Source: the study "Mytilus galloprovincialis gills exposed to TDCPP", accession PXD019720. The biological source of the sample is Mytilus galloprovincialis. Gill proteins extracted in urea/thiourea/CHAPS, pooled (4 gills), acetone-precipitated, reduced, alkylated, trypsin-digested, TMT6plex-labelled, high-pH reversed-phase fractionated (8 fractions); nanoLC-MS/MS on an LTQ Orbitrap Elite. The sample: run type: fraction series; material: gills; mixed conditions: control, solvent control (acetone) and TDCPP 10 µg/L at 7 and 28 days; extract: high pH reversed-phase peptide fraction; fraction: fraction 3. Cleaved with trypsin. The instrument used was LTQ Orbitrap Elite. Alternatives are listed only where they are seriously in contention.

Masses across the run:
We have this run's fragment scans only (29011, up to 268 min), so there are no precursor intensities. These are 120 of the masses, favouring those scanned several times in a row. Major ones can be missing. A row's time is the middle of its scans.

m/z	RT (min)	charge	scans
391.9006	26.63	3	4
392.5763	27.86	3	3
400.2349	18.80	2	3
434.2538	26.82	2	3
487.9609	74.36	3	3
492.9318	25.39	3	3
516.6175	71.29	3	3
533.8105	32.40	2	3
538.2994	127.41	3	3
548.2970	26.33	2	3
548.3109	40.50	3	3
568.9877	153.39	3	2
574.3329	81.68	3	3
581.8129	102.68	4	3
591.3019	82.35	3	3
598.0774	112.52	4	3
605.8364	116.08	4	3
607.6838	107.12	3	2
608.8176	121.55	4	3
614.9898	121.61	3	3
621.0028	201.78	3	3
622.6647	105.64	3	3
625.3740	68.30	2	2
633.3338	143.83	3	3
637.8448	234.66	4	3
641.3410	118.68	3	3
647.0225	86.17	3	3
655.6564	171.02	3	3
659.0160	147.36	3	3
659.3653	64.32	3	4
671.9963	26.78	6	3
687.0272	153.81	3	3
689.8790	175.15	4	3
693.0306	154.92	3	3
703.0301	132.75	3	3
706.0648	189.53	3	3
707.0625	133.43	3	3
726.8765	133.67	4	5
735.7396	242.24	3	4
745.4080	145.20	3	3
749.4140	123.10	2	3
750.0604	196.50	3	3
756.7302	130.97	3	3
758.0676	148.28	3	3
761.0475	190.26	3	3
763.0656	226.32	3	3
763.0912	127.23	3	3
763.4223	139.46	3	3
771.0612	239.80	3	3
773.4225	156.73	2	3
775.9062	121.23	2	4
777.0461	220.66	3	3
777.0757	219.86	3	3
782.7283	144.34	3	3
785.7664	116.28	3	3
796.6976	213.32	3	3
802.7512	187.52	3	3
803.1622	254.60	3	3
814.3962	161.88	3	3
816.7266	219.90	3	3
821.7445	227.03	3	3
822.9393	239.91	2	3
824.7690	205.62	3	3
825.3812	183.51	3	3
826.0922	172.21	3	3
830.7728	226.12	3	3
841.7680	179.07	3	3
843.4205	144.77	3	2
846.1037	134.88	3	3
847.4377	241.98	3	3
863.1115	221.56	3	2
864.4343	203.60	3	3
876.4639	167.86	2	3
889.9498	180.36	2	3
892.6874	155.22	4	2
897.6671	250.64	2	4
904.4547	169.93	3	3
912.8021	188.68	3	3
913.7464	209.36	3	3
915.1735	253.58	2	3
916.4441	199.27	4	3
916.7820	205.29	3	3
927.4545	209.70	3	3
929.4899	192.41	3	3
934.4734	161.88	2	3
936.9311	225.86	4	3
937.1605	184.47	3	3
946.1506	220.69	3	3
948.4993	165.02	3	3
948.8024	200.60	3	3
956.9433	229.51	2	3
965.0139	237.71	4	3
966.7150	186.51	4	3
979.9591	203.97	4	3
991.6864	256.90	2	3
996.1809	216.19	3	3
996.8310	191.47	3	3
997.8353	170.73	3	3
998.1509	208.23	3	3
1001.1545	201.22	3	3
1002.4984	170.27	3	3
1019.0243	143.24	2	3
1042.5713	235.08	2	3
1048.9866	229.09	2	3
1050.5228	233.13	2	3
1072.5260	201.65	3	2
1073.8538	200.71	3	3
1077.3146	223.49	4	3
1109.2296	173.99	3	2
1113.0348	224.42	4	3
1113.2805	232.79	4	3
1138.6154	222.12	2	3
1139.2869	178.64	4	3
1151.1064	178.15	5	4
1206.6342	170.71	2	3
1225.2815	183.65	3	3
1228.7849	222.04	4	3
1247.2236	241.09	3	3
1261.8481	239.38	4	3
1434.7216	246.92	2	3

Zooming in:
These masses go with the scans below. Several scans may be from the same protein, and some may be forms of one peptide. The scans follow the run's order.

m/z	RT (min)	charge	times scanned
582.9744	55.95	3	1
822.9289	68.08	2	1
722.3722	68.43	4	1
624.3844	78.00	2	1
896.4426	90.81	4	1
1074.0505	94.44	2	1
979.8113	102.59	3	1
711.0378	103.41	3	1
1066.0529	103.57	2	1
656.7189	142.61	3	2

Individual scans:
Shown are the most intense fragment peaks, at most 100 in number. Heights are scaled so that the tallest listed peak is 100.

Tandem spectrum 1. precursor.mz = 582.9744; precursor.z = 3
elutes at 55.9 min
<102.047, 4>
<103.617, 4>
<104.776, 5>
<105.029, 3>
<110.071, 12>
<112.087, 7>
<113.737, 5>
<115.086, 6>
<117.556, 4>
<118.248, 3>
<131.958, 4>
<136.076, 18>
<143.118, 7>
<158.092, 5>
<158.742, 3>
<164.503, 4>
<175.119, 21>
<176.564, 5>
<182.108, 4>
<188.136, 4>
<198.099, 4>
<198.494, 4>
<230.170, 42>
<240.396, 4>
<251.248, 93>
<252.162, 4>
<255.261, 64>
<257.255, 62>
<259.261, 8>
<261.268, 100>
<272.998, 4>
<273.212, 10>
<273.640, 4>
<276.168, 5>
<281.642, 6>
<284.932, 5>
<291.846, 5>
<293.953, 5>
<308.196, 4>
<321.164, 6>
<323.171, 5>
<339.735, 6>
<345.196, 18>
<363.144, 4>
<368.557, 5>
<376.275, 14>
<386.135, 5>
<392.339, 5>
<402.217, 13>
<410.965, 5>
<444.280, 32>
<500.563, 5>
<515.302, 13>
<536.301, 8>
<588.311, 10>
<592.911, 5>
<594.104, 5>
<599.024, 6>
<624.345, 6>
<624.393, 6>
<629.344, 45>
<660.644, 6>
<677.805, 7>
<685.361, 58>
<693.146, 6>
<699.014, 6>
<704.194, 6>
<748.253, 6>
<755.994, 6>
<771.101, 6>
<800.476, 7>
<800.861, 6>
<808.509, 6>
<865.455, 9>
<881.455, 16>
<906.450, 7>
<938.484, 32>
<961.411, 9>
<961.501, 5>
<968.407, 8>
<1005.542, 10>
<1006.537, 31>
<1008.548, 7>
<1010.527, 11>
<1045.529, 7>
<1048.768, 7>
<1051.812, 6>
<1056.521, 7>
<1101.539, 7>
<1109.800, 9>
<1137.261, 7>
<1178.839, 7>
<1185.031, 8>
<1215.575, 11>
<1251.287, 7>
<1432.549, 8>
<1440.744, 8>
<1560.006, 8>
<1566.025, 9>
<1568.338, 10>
What each peak is: [(175.119, "y1 +R"), (276.168, "y2 +T"), (588.311, "y6"), (685.361, "y7 +P"), (345.196, "b1 +[TMT6plex]-D"), (402.217, "b2 +G"), (515.302, "b3 +I"), (629.344, "b4 +N"), (906.450, "b7 +YGG"), (158.092, "y1-17"), (881.455, "y9-17"), (938.484, "y10-17"), (1101.539, "y11-17"), (1215.575, "y12-17"), (1045.529, "b8-17"), (323.171, "int PGPA"), (112.087, "Imm-R-17"), (136.076, "Imm-Y"), (230.170, "cleaved tag")]
Candidates, best first:
1. [TMT6plex]-DGINYGGRPGPASTR [99%]
Protein: Uncharacterized protein (MGAL_10B091485, A0A8B6GL80)

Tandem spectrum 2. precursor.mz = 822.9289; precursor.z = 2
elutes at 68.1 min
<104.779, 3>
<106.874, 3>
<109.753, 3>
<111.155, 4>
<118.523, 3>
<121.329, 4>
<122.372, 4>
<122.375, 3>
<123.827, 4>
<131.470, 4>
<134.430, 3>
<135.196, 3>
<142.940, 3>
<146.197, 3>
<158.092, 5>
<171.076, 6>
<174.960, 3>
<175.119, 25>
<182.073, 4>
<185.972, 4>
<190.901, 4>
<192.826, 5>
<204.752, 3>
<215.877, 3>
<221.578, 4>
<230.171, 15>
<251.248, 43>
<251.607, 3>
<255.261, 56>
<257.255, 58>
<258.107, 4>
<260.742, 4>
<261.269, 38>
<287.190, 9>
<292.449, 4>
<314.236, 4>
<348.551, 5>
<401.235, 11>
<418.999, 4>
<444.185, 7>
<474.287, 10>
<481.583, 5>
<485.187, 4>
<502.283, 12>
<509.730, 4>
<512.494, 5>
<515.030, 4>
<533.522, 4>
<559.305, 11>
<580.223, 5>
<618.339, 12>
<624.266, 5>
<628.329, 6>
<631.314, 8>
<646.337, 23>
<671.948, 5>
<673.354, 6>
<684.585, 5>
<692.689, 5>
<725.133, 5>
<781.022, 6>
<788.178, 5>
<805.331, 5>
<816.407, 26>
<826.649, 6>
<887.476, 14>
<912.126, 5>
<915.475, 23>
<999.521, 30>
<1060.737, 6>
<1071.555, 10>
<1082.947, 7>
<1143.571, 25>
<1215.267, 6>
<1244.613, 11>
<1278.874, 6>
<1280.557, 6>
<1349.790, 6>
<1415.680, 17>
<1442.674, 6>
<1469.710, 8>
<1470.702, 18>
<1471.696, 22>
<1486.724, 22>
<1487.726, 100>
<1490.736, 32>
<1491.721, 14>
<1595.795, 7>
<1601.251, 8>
What each peak is: [(175.119, "y1 +R"), (631.314, "y6"), (999.521, "y10"), (1143.571, "y12 +GS"), (1244.613, "y13 +T"), (287.190, "b1 +[TMT6plex]-G"), (401.235, "b2 +N"), (502.283, "b3 +T"), (559.305, "b4 +G"), (646.337, "b5 +S"), (816.407, "b7 +P[Oxidation]G"), (915.475, "b8 +V"), (1071.555, "b10 +VG"), (158.092, "y1-17"), (444.185, "y4-17"), (628.329, "b5-18"), (474.287, "a3"), (618.339, "a5"), (887.476, "a8"), (258.107, "int GSP[Oxidation]"), (230.171, "cleaved tag")]
Candidates, best first:
1. [TMT6plex]-GNTGSP[Oxidation]GVVGLNGDR [75%]
Protein: Collagen, type I, alpha (MGAL_10B045976, A0A8B6F890), if the peptide is right

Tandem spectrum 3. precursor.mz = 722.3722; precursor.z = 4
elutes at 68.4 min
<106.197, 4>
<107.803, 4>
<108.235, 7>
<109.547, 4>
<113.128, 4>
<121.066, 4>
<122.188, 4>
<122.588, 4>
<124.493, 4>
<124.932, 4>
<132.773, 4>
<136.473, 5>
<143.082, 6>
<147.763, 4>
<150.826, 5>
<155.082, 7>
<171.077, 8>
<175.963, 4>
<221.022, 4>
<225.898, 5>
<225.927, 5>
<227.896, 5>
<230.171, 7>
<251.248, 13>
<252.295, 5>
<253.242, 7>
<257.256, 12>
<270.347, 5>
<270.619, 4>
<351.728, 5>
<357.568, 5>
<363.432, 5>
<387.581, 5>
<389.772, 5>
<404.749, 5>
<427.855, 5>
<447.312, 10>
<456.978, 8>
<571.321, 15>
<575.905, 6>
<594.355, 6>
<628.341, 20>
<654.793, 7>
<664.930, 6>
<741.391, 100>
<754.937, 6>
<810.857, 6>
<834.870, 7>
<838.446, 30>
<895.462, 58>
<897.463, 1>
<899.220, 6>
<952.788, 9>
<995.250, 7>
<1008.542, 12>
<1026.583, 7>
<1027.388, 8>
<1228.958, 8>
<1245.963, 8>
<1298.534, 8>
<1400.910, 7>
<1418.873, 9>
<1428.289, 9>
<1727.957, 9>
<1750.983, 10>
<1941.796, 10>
What each peak is: [(571.321, "y5"), (628.341, "y6 +G"), (741.391, "y7 +P[Oxidation]"), (838.446, "y8 +P"), (895.462, "y9 +G"), (1008.542, "y10 +L"), (1026.583, "b8"), (230.171, "cleaved tag")]
Candidates, best first:
1. [TMT6plex]-RGPSGERGPSGPAGEP[Oxidation]GSLGPP[Oxidation]GPIGER [35%]
Protein: Collagen, type I, alpha (MGAL_10B045976, A0A8B6F890), if the peptide is right

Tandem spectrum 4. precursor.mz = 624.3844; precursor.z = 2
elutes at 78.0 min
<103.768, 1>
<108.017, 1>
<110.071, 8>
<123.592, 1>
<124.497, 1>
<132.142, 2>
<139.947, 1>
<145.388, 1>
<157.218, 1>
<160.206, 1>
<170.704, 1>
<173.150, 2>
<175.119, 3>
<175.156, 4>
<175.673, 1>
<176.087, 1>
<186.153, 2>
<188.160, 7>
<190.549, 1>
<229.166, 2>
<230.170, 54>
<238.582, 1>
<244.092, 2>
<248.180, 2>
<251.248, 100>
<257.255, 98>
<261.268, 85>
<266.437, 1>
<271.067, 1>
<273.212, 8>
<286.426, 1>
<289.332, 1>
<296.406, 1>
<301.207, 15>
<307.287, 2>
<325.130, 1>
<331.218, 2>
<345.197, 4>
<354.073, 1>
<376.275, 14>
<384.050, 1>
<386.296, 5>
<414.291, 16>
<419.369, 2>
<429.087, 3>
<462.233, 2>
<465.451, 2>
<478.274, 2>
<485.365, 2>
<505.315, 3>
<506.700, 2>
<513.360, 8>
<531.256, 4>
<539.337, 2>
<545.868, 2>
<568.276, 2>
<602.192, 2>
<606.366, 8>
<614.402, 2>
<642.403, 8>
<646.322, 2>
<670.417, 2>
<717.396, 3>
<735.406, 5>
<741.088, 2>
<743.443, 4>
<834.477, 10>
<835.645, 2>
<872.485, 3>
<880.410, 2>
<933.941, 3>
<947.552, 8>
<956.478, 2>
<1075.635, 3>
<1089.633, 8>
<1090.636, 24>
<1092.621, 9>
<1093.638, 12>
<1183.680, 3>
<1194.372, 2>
What each peak is: [(376.275, "y1 +K[TMT6plex]"), (505.315, "y2 +E"), (606.366, "y3 +T"), (735.406, "y4 +E"), (834.477, "y5 +V"), (947.552, "y6 +I"), (301.207, "b1 +[TMT6plex]-A"), (414.291, "b2 +I"), (513.360, "b3 +V"), (642.403, "b4 +E"), (743.443, "b5 +T"), (872.485, "b6 +E"), (717.396, "y4-18"), (273.212, "a1"), (386.296, "a2"), (485.365, "a3"), (614.402, "a4"), (230.170, "cleaved tag")]
Candidates, best first:
1. [TMT6plex]-AIVETEK[TMT6plex] [75%]
2. [TMT6plex]-ALVETEK[TMT6plex] [25%]
The sequence fits with Ile and with Leu.
Protein: Poly [ADP-ribose] polymerase (MGAL_10B039851, A0A8B6DPF3)

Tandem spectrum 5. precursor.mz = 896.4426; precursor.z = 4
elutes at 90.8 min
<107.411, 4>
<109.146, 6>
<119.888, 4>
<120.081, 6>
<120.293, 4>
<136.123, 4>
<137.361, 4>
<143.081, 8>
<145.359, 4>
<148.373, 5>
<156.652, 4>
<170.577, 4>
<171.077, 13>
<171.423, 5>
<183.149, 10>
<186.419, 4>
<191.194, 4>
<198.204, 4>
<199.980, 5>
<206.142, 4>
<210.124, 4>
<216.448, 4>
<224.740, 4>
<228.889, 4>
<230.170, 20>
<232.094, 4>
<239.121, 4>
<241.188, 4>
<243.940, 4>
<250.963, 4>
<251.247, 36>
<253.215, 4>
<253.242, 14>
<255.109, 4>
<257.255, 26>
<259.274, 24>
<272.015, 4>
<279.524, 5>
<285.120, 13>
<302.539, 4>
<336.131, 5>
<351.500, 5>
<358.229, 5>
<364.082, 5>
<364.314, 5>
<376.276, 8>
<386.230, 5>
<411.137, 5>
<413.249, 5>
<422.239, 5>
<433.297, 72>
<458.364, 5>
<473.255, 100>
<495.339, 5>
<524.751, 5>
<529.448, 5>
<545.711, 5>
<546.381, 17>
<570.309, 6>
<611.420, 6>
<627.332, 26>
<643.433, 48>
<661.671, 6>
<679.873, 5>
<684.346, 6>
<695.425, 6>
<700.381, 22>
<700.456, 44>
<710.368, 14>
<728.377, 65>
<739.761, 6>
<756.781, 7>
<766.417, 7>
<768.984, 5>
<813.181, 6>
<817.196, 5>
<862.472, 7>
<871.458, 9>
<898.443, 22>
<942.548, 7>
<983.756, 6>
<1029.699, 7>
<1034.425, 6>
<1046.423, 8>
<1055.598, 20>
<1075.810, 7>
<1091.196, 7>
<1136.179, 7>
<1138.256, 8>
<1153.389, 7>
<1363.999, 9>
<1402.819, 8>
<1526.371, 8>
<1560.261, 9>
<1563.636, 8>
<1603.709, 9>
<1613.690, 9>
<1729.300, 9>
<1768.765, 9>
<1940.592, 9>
What each peak is: [(376.276, "y1 +K[TMT6plex]"), (433.297, "y2 +G"), (546.381, "y3 +I"), (643.433, "y4 +P"), (700.456, "y5 +G"), (942.548, "y8 +GNA"), (1055.598, "y9 +P[Oxidation]"), (358.229, "b2 +[TMT6plex]-AG"), (473.255, "b3 +D"), (570.309, "b4 +P"), (627.332, "b5 +G"), (728.377, "b6 +T"), (898.443, "b8 +P[Oxidation]G"), (710.368, "b6-18"), (700.381, "a6"), (143.081, "int P[Oxidation]G-28"), (171.077, "int P[Oxidation]G"), (285.120, "int P[Oxidation]GN"), (120.081, "Imm-F"), (230.170, "cleaved tag")]
Candidates, best first:
1. [TMT6plex]-AGDPGTP[Oxidation]GPP[Oxidation]GESGTQGERGEQGFP[Oxidation]GNAGPIGK[TMT6plex] [35%]
Protein: Collagen, type I, alpha (MGAL_10B045976, A0A8B6F890), if the peptide is right

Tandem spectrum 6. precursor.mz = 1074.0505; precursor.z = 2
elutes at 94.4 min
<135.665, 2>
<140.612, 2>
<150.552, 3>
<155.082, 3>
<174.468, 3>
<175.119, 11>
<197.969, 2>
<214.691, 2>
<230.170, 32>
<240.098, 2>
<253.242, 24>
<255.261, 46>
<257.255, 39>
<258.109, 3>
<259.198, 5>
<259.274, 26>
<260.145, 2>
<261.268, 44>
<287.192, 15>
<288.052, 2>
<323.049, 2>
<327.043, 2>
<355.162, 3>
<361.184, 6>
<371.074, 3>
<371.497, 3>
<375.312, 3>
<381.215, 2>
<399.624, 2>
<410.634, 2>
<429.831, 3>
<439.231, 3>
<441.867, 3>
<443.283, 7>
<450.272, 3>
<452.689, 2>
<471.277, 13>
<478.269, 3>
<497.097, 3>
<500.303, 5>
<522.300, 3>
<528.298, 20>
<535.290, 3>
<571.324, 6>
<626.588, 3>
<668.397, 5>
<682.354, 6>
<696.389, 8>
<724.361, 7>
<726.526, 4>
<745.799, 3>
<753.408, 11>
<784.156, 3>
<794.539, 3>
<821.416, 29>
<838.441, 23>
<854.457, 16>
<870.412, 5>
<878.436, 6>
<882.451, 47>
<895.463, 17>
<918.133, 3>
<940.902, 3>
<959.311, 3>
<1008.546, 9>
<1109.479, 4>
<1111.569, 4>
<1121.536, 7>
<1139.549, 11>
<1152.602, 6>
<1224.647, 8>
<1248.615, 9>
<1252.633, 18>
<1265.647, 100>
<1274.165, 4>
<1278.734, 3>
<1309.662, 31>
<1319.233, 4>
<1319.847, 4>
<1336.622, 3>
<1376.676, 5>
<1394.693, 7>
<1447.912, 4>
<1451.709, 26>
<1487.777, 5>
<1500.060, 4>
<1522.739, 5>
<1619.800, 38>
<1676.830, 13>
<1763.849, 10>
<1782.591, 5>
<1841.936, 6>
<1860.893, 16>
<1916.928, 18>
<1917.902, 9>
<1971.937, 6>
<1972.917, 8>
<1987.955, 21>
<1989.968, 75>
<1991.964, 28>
What each peak is: [(175.119, "y1 +R"), (361.184, "y3 +GE"), (571.324, "y5 +PI"), (838.441, "y8 +PP[Oxidation]G"), (895.463, "y9 +G"), (1008.546, "y10 +L"), (1152.602, "y12 +GS"), (1265.647, "y13 +P[Oxidation]"), (1394.693, "y14 +E"), (1451.709, "y15 +G"), (1522.739, "y16 +A"), (1619.800, "y17 +P"), (1676.830, "y18 +G"), (1763.849, "y19 +S"), (1860.893, "y20 +P"), (287.192, "b1 +[TMT6plex]-G"), (471.277, "b3 +PS"), (528.298, "b4 +G"), (696.389, "b6 +PA"), (753.408, "b7 +G"), (882.451, "b8 +E"), (1139.549, "b11 +P[Oxidation]GS"), (1252.633, "b12 +L"), (1309.662, "b13 +G"), (724.361, "y7-17"), (821.416, "y8-17"), (878.436, "y9-17"), (1248.615, "y13-17"), (1376.676, "y14-18"), (1121.536, "b11-18"), (259.198, "a1"), (443.283, "a3"), (500.303, "a4"), (668.397, "a6"), (854.457, "a8"), (1224.647, "a12"), (155.082, "int GP"), (240.098, "int AGE-18"), (258.109, "int AGE"), (355.162, "int PAGE"), (381.215, "int LGPP[Oxidation]"), (478.269, "int PP[Oxidation]GPI"), (535.290, "int PP[Oxidation]GPIG"), (230.170, "cleaved tag")]
Candidates, best first:
1. [TMT6plex]-GPSGPAGEP[Oxidation]GSLGPP[Oxidation]GPIGER [75%]
Protein: Collagen, type I, alpha (MGAL_10B045976, A0A8B6F890), if the peptide is right

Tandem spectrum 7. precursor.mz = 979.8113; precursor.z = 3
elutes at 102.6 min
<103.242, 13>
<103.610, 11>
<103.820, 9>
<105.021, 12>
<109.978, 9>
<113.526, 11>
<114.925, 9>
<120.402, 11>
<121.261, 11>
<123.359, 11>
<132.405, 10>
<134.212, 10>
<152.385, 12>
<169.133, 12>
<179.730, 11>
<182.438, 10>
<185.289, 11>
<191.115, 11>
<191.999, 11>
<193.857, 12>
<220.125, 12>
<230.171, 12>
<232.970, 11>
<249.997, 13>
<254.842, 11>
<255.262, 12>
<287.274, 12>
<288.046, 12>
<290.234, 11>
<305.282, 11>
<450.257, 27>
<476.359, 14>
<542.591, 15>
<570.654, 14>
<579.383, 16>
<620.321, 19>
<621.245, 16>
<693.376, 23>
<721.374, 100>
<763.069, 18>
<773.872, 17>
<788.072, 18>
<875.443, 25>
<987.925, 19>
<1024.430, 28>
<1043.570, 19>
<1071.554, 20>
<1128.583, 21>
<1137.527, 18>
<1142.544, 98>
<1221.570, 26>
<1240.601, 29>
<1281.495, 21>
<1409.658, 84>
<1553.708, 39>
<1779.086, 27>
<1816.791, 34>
What each peak is: [(1142.544, "y12"), (1409.658, "y15 +P[Oxidation]GP"), (1553.708, "y17 +GS"), (450.257, "b2 +[TMT6plex]-GY"), (620.321, "b4 +P[Oxidation]G"), (721.374, "b5 +T"), (875.443, "b7 +PG"), (1071.554, "b9 +PV"), (1128.583, "b10 +G"), (1221.570, "y13-18"), (693.376, "a5"), (1043.570, "a9"), (230.171, "cleaved tag")]
Candidates, best first:
1. [TMT6plex]-GYP[Oxidation]GTPGPVGQQGSP[Oxidation]GPP[Oxidation]GPAGEIGSEGR [35%]
Protein: Collagen, type I, alpha (MGAL_10B045976, A0A8B6F890), if the peptide is right

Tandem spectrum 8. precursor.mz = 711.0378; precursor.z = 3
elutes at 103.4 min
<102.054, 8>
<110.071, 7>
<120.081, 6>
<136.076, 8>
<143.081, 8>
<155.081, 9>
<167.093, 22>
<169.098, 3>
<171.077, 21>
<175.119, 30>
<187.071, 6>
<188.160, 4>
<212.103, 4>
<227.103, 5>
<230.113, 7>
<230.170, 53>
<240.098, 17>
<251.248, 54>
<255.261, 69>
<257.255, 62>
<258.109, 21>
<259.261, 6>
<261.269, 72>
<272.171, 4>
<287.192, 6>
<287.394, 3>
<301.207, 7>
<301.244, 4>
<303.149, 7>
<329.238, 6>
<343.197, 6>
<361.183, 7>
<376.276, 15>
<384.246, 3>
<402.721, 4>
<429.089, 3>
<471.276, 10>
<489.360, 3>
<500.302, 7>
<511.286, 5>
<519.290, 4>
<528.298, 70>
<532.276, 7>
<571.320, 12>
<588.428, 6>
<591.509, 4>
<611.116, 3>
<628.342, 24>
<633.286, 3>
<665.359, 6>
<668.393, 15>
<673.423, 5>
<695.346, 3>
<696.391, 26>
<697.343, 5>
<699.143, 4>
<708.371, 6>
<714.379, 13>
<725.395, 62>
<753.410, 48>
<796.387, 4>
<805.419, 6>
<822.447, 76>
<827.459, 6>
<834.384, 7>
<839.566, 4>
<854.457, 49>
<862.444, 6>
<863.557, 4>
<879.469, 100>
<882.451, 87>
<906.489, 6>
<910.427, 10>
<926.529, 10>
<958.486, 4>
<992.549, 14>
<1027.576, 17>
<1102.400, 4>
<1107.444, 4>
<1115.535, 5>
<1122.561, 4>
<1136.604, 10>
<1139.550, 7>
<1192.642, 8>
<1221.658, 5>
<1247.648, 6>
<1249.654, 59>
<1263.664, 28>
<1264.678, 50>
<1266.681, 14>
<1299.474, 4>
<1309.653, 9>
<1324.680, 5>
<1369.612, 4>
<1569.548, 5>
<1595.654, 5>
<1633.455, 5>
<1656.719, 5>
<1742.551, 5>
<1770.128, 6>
What each peak is: [(175.119, "y1 +R"), (361.183, "y3 +GE"), (571.320, "y5 +PI"), (628.342, "y6 +G"), (725.395, "y7 +P"), (822.447, "y8 +P"), (879.469, "y9 +G"), (992.549, "y10 +L"), (1136.604, "y12 +GS"), (1249.654, "y13 +P[Oxidation]"), (287.192, "b1 +[TMT6plex]-G"), (384.246, "b2 +P"), (471.276, "b3 +S"), (528.298, "b4 +G"), (696.391, "b6 +PA"), (753.410, "b7 +G"), (882.451, "b8 +E"), (1139.550, "b11 +P[Oxidation]GS"), (1309.653, "b13 +LG"), (708.371, "y7-17"), (805.419, "y8-17"), (402.721, "y8-18^2"), (862.444, "y9-17"), (500.302, "a4"), (668.393, "a6"), (854.457, "a8"), (143.081, "int P[Oxidation]G-28"), (155.081, "int GP"), (169.098, "int PA"), (171.077, "int P[Oxidation]G"), (187.071, "int GE"), (240.098, "int AGE-18"), (258.109, "int AGE"), (519.290, "int PPGPIG"), (102.054, "Imm-E"), (230.170, "cleaved tag")]
Candidates, best first:
1. [TMT6plex]-GPSGPAGEP[Oxidation]GSLGPPGPIGER [90%]
Protein: Collagen, type I, alpha (MGAL_10B045976, A0A8B6F890)

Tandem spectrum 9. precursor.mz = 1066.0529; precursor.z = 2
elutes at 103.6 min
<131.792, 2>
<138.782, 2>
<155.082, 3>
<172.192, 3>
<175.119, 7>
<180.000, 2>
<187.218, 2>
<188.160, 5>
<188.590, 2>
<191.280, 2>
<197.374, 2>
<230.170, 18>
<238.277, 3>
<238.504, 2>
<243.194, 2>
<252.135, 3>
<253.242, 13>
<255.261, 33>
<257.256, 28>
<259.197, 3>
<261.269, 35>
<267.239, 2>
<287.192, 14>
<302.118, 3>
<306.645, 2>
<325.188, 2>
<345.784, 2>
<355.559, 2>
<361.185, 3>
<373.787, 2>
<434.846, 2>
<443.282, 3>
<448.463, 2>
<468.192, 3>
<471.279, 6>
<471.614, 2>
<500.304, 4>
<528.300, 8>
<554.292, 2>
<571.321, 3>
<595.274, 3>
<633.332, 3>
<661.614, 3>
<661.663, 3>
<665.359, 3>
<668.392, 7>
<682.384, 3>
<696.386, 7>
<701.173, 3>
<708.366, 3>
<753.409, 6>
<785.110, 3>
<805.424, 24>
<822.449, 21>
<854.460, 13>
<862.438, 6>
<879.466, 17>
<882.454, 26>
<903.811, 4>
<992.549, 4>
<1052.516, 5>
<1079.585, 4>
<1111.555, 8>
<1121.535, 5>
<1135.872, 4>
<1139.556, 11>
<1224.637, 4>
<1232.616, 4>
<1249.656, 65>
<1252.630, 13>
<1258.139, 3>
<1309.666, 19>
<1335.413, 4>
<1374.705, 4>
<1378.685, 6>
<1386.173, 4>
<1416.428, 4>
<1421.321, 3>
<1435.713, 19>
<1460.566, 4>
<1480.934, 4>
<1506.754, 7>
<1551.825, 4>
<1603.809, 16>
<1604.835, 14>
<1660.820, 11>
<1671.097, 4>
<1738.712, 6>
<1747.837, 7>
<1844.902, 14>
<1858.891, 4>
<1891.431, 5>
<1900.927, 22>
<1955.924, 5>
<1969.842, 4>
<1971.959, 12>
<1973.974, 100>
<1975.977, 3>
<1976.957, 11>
The same neutral mass as scan 8, in a different charge state and at about the same time. The peaks in common include scan 8's b13, y1, y3, y5, y8, y9, y10 and y13.
What each peak is: [(175.119, "y1 +R"), (361.185, "y3 +GE"), (571.321, "y5 +PI"), (822.449, "y8 +PPG"), (879.466, "y9 +G"), (992.549, "y10 +L"), (1079.585, "y11 +S"), (1249.656, "y13 +P[Oxidation]G"), (1378.685, "y14 +E"), (1435.713, "y15 +G"), (1506.754, "y16 +A"), (1603.809, "y17 +P"), (1660.820, "y18 +G"), (1747.837, "y19 +S"), (1844.902, "y20 +P"), (287.192, "b1 +[TMT6plex]-G"), (471.279, "b3 +PS"), (528.300, "b4 +G"), (696.386, "b6 +PA"), (753.409, "b7 +G"), (882.454, "b8 +E"), (1052.516, "b10 +P[Oxidation]G"), (1139.556, "b11 +S"), (1252.630, "b12 +L"), (1309.666, "b13 +G"), (554.292, "y5-17"), (708.366, "y7-17"), (805.424, "y8-17"), (862.438, "y9-17"), (1232.616, "y13-17"), (1121.535, "b11-18"), (259.197, "a1"), (443.282, "a3"), (500.304, "a4"), (668.392, "a6"), (854.460, "a8"), (1111.555, "a11"), (1224.637, "a12"), (155.082, "int GP"), (252.135, "int GPP"), (325.188, "int GPIG"), (230.170, "cleaved tag")]
Candidates, best first:
1. [TMT6plex]-GPSGPAGEP[Oxidation]GSLGPPGPIGER [75%]
Protein: Collagen, type I, alpha (MGAL_10B045976, A0A8B6F890), if the peptide is right

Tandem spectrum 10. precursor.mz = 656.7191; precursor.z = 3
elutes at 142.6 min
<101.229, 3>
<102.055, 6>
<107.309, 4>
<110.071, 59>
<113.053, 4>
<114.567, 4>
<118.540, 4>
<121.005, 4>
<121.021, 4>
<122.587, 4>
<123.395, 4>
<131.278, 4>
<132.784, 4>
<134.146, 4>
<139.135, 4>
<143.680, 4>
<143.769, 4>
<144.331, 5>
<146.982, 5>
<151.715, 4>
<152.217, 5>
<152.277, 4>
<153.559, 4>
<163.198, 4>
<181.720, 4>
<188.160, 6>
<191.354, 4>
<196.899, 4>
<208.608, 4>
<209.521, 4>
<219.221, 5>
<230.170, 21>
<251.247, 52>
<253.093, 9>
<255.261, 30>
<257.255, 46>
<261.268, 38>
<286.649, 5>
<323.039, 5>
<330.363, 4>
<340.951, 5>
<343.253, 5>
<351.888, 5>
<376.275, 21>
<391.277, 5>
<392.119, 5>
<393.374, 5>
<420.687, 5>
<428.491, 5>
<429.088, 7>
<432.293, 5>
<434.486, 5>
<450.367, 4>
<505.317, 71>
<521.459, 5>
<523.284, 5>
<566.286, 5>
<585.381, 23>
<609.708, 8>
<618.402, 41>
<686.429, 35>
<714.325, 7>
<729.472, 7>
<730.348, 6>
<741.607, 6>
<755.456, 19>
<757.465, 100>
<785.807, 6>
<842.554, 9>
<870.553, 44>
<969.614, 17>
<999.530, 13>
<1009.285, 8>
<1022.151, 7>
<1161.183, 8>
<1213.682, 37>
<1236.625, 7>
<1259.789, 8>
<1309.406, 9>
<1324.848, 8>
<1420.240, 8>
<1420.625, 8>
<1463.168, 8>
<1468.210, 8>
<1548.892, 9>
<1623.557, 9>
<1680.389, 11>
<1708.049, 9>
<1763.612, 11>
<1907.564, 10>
What each peak is: [(376.275, "y1 +K[TMT6plex]"), (505.317, "y2 +E"), (618.402, "y3 +I"), (755.456, "y4 +H"), (999.530, "y6 +ED"), (343.253, "b1 +[TMT6plex]-L"), (585.381, "b3 +LE"), (686.429, "b4 +T"), (757.465, "b5 +A"), (870.553, "b6 +I"), (969.614, "b7 +V"), (1213.682, "b9 +ED"), (729.472, "a5"), (842.554, "a6"), (253.093, "int DH"), (102.055, "Imm-E"), (110.071, "Imm-H"), (230.170, "cleaved tag")]
Candidates, best first:
1. [TMT6plex]-LLETAIVEDHIEK[TMT6plex] [99%]
Protein: Poly [ADP-ribose] polymerase (MGAL_10B039851, A0A8B6DPF3)

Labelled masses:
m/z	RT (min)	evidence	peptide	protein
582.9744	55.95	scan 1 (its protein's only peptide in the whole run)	[TMT6plex]-DGINYGGRPGPASTR	Uncharacterized protein (A0A8B6GL80) (rests on one peptide)
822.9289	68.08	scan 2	[TMT6plex]-GNTGSP[Oxidation]GVVGLNGDR (uncertain)	Collagen, type I, alpha (A0A8B6F890), if the peptide is right
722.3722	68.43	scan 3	[TMT6plex]-RGPSGERGPSGPAGEP[Oxidation]GSLGPP[Oxidation]GPIGER (only a guess)	Collagen, type I, alpha (A0A8B6F890), if the peptide is right
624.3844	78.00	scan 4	[TMT6plex]-AIVETEK[TMT6plex] (I or L uncertain)	Poly [ADP-ribose] polymerase (A0A8B6DPF3)
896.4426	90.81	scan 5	[TMT6plex]-AGDPGTP[Oxidation]GPP[Oxidation]GESGTQGERGEQGFP[Oxidation]GNAGPIGK[TMT6plex] (only a guess)	Collagen, type I, alpha (A0A8B6F890), if the peptide is right
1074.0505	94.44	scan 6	[TMT6plex]-GPSGPAGEP[Oxidation]GSLGPP[Oxidation]GPIGER (uncertain)	Collagen, type I, alpha (A0A8B6F890), if the peptide is right
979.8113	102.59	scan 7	[TMT6plex]-GYP[Oxidation]GTPGPVGQQGSP[Oxidation]GPP[Oxidation]GPAGEIGSEGR (only a guess)	Collagen, type I, alpha (A0A8B6F890), if the peptide is right
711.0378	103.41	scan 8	[TMT6plex]-GPSGPAGEP[Oxidation]GSLGPPGPIGER	Collagen, type I, alpha (A0A8B6F890)
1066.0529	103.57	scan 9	[TMT6plex]-GPSGPAGEP[Oxidation]GSLGPPGPIGER (uncertain)	Collagen, type I, alpha (A0A8B6F890), if the peptide is right
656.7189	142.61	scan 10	[TMT6plex]-LLETAIVEDHIEK[TMT6plex]	Poly [ADP-ribose] polymerase (A0A8B6DPF3)

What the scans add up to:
- Scans 4 and 10: 2 peptides of Poly [ADP-ribose] polymerase (MGAL_10B039851, A0A8B6DPF3). These scans cover residues 1216-1222 and 1806-1818 of its 2177 residues.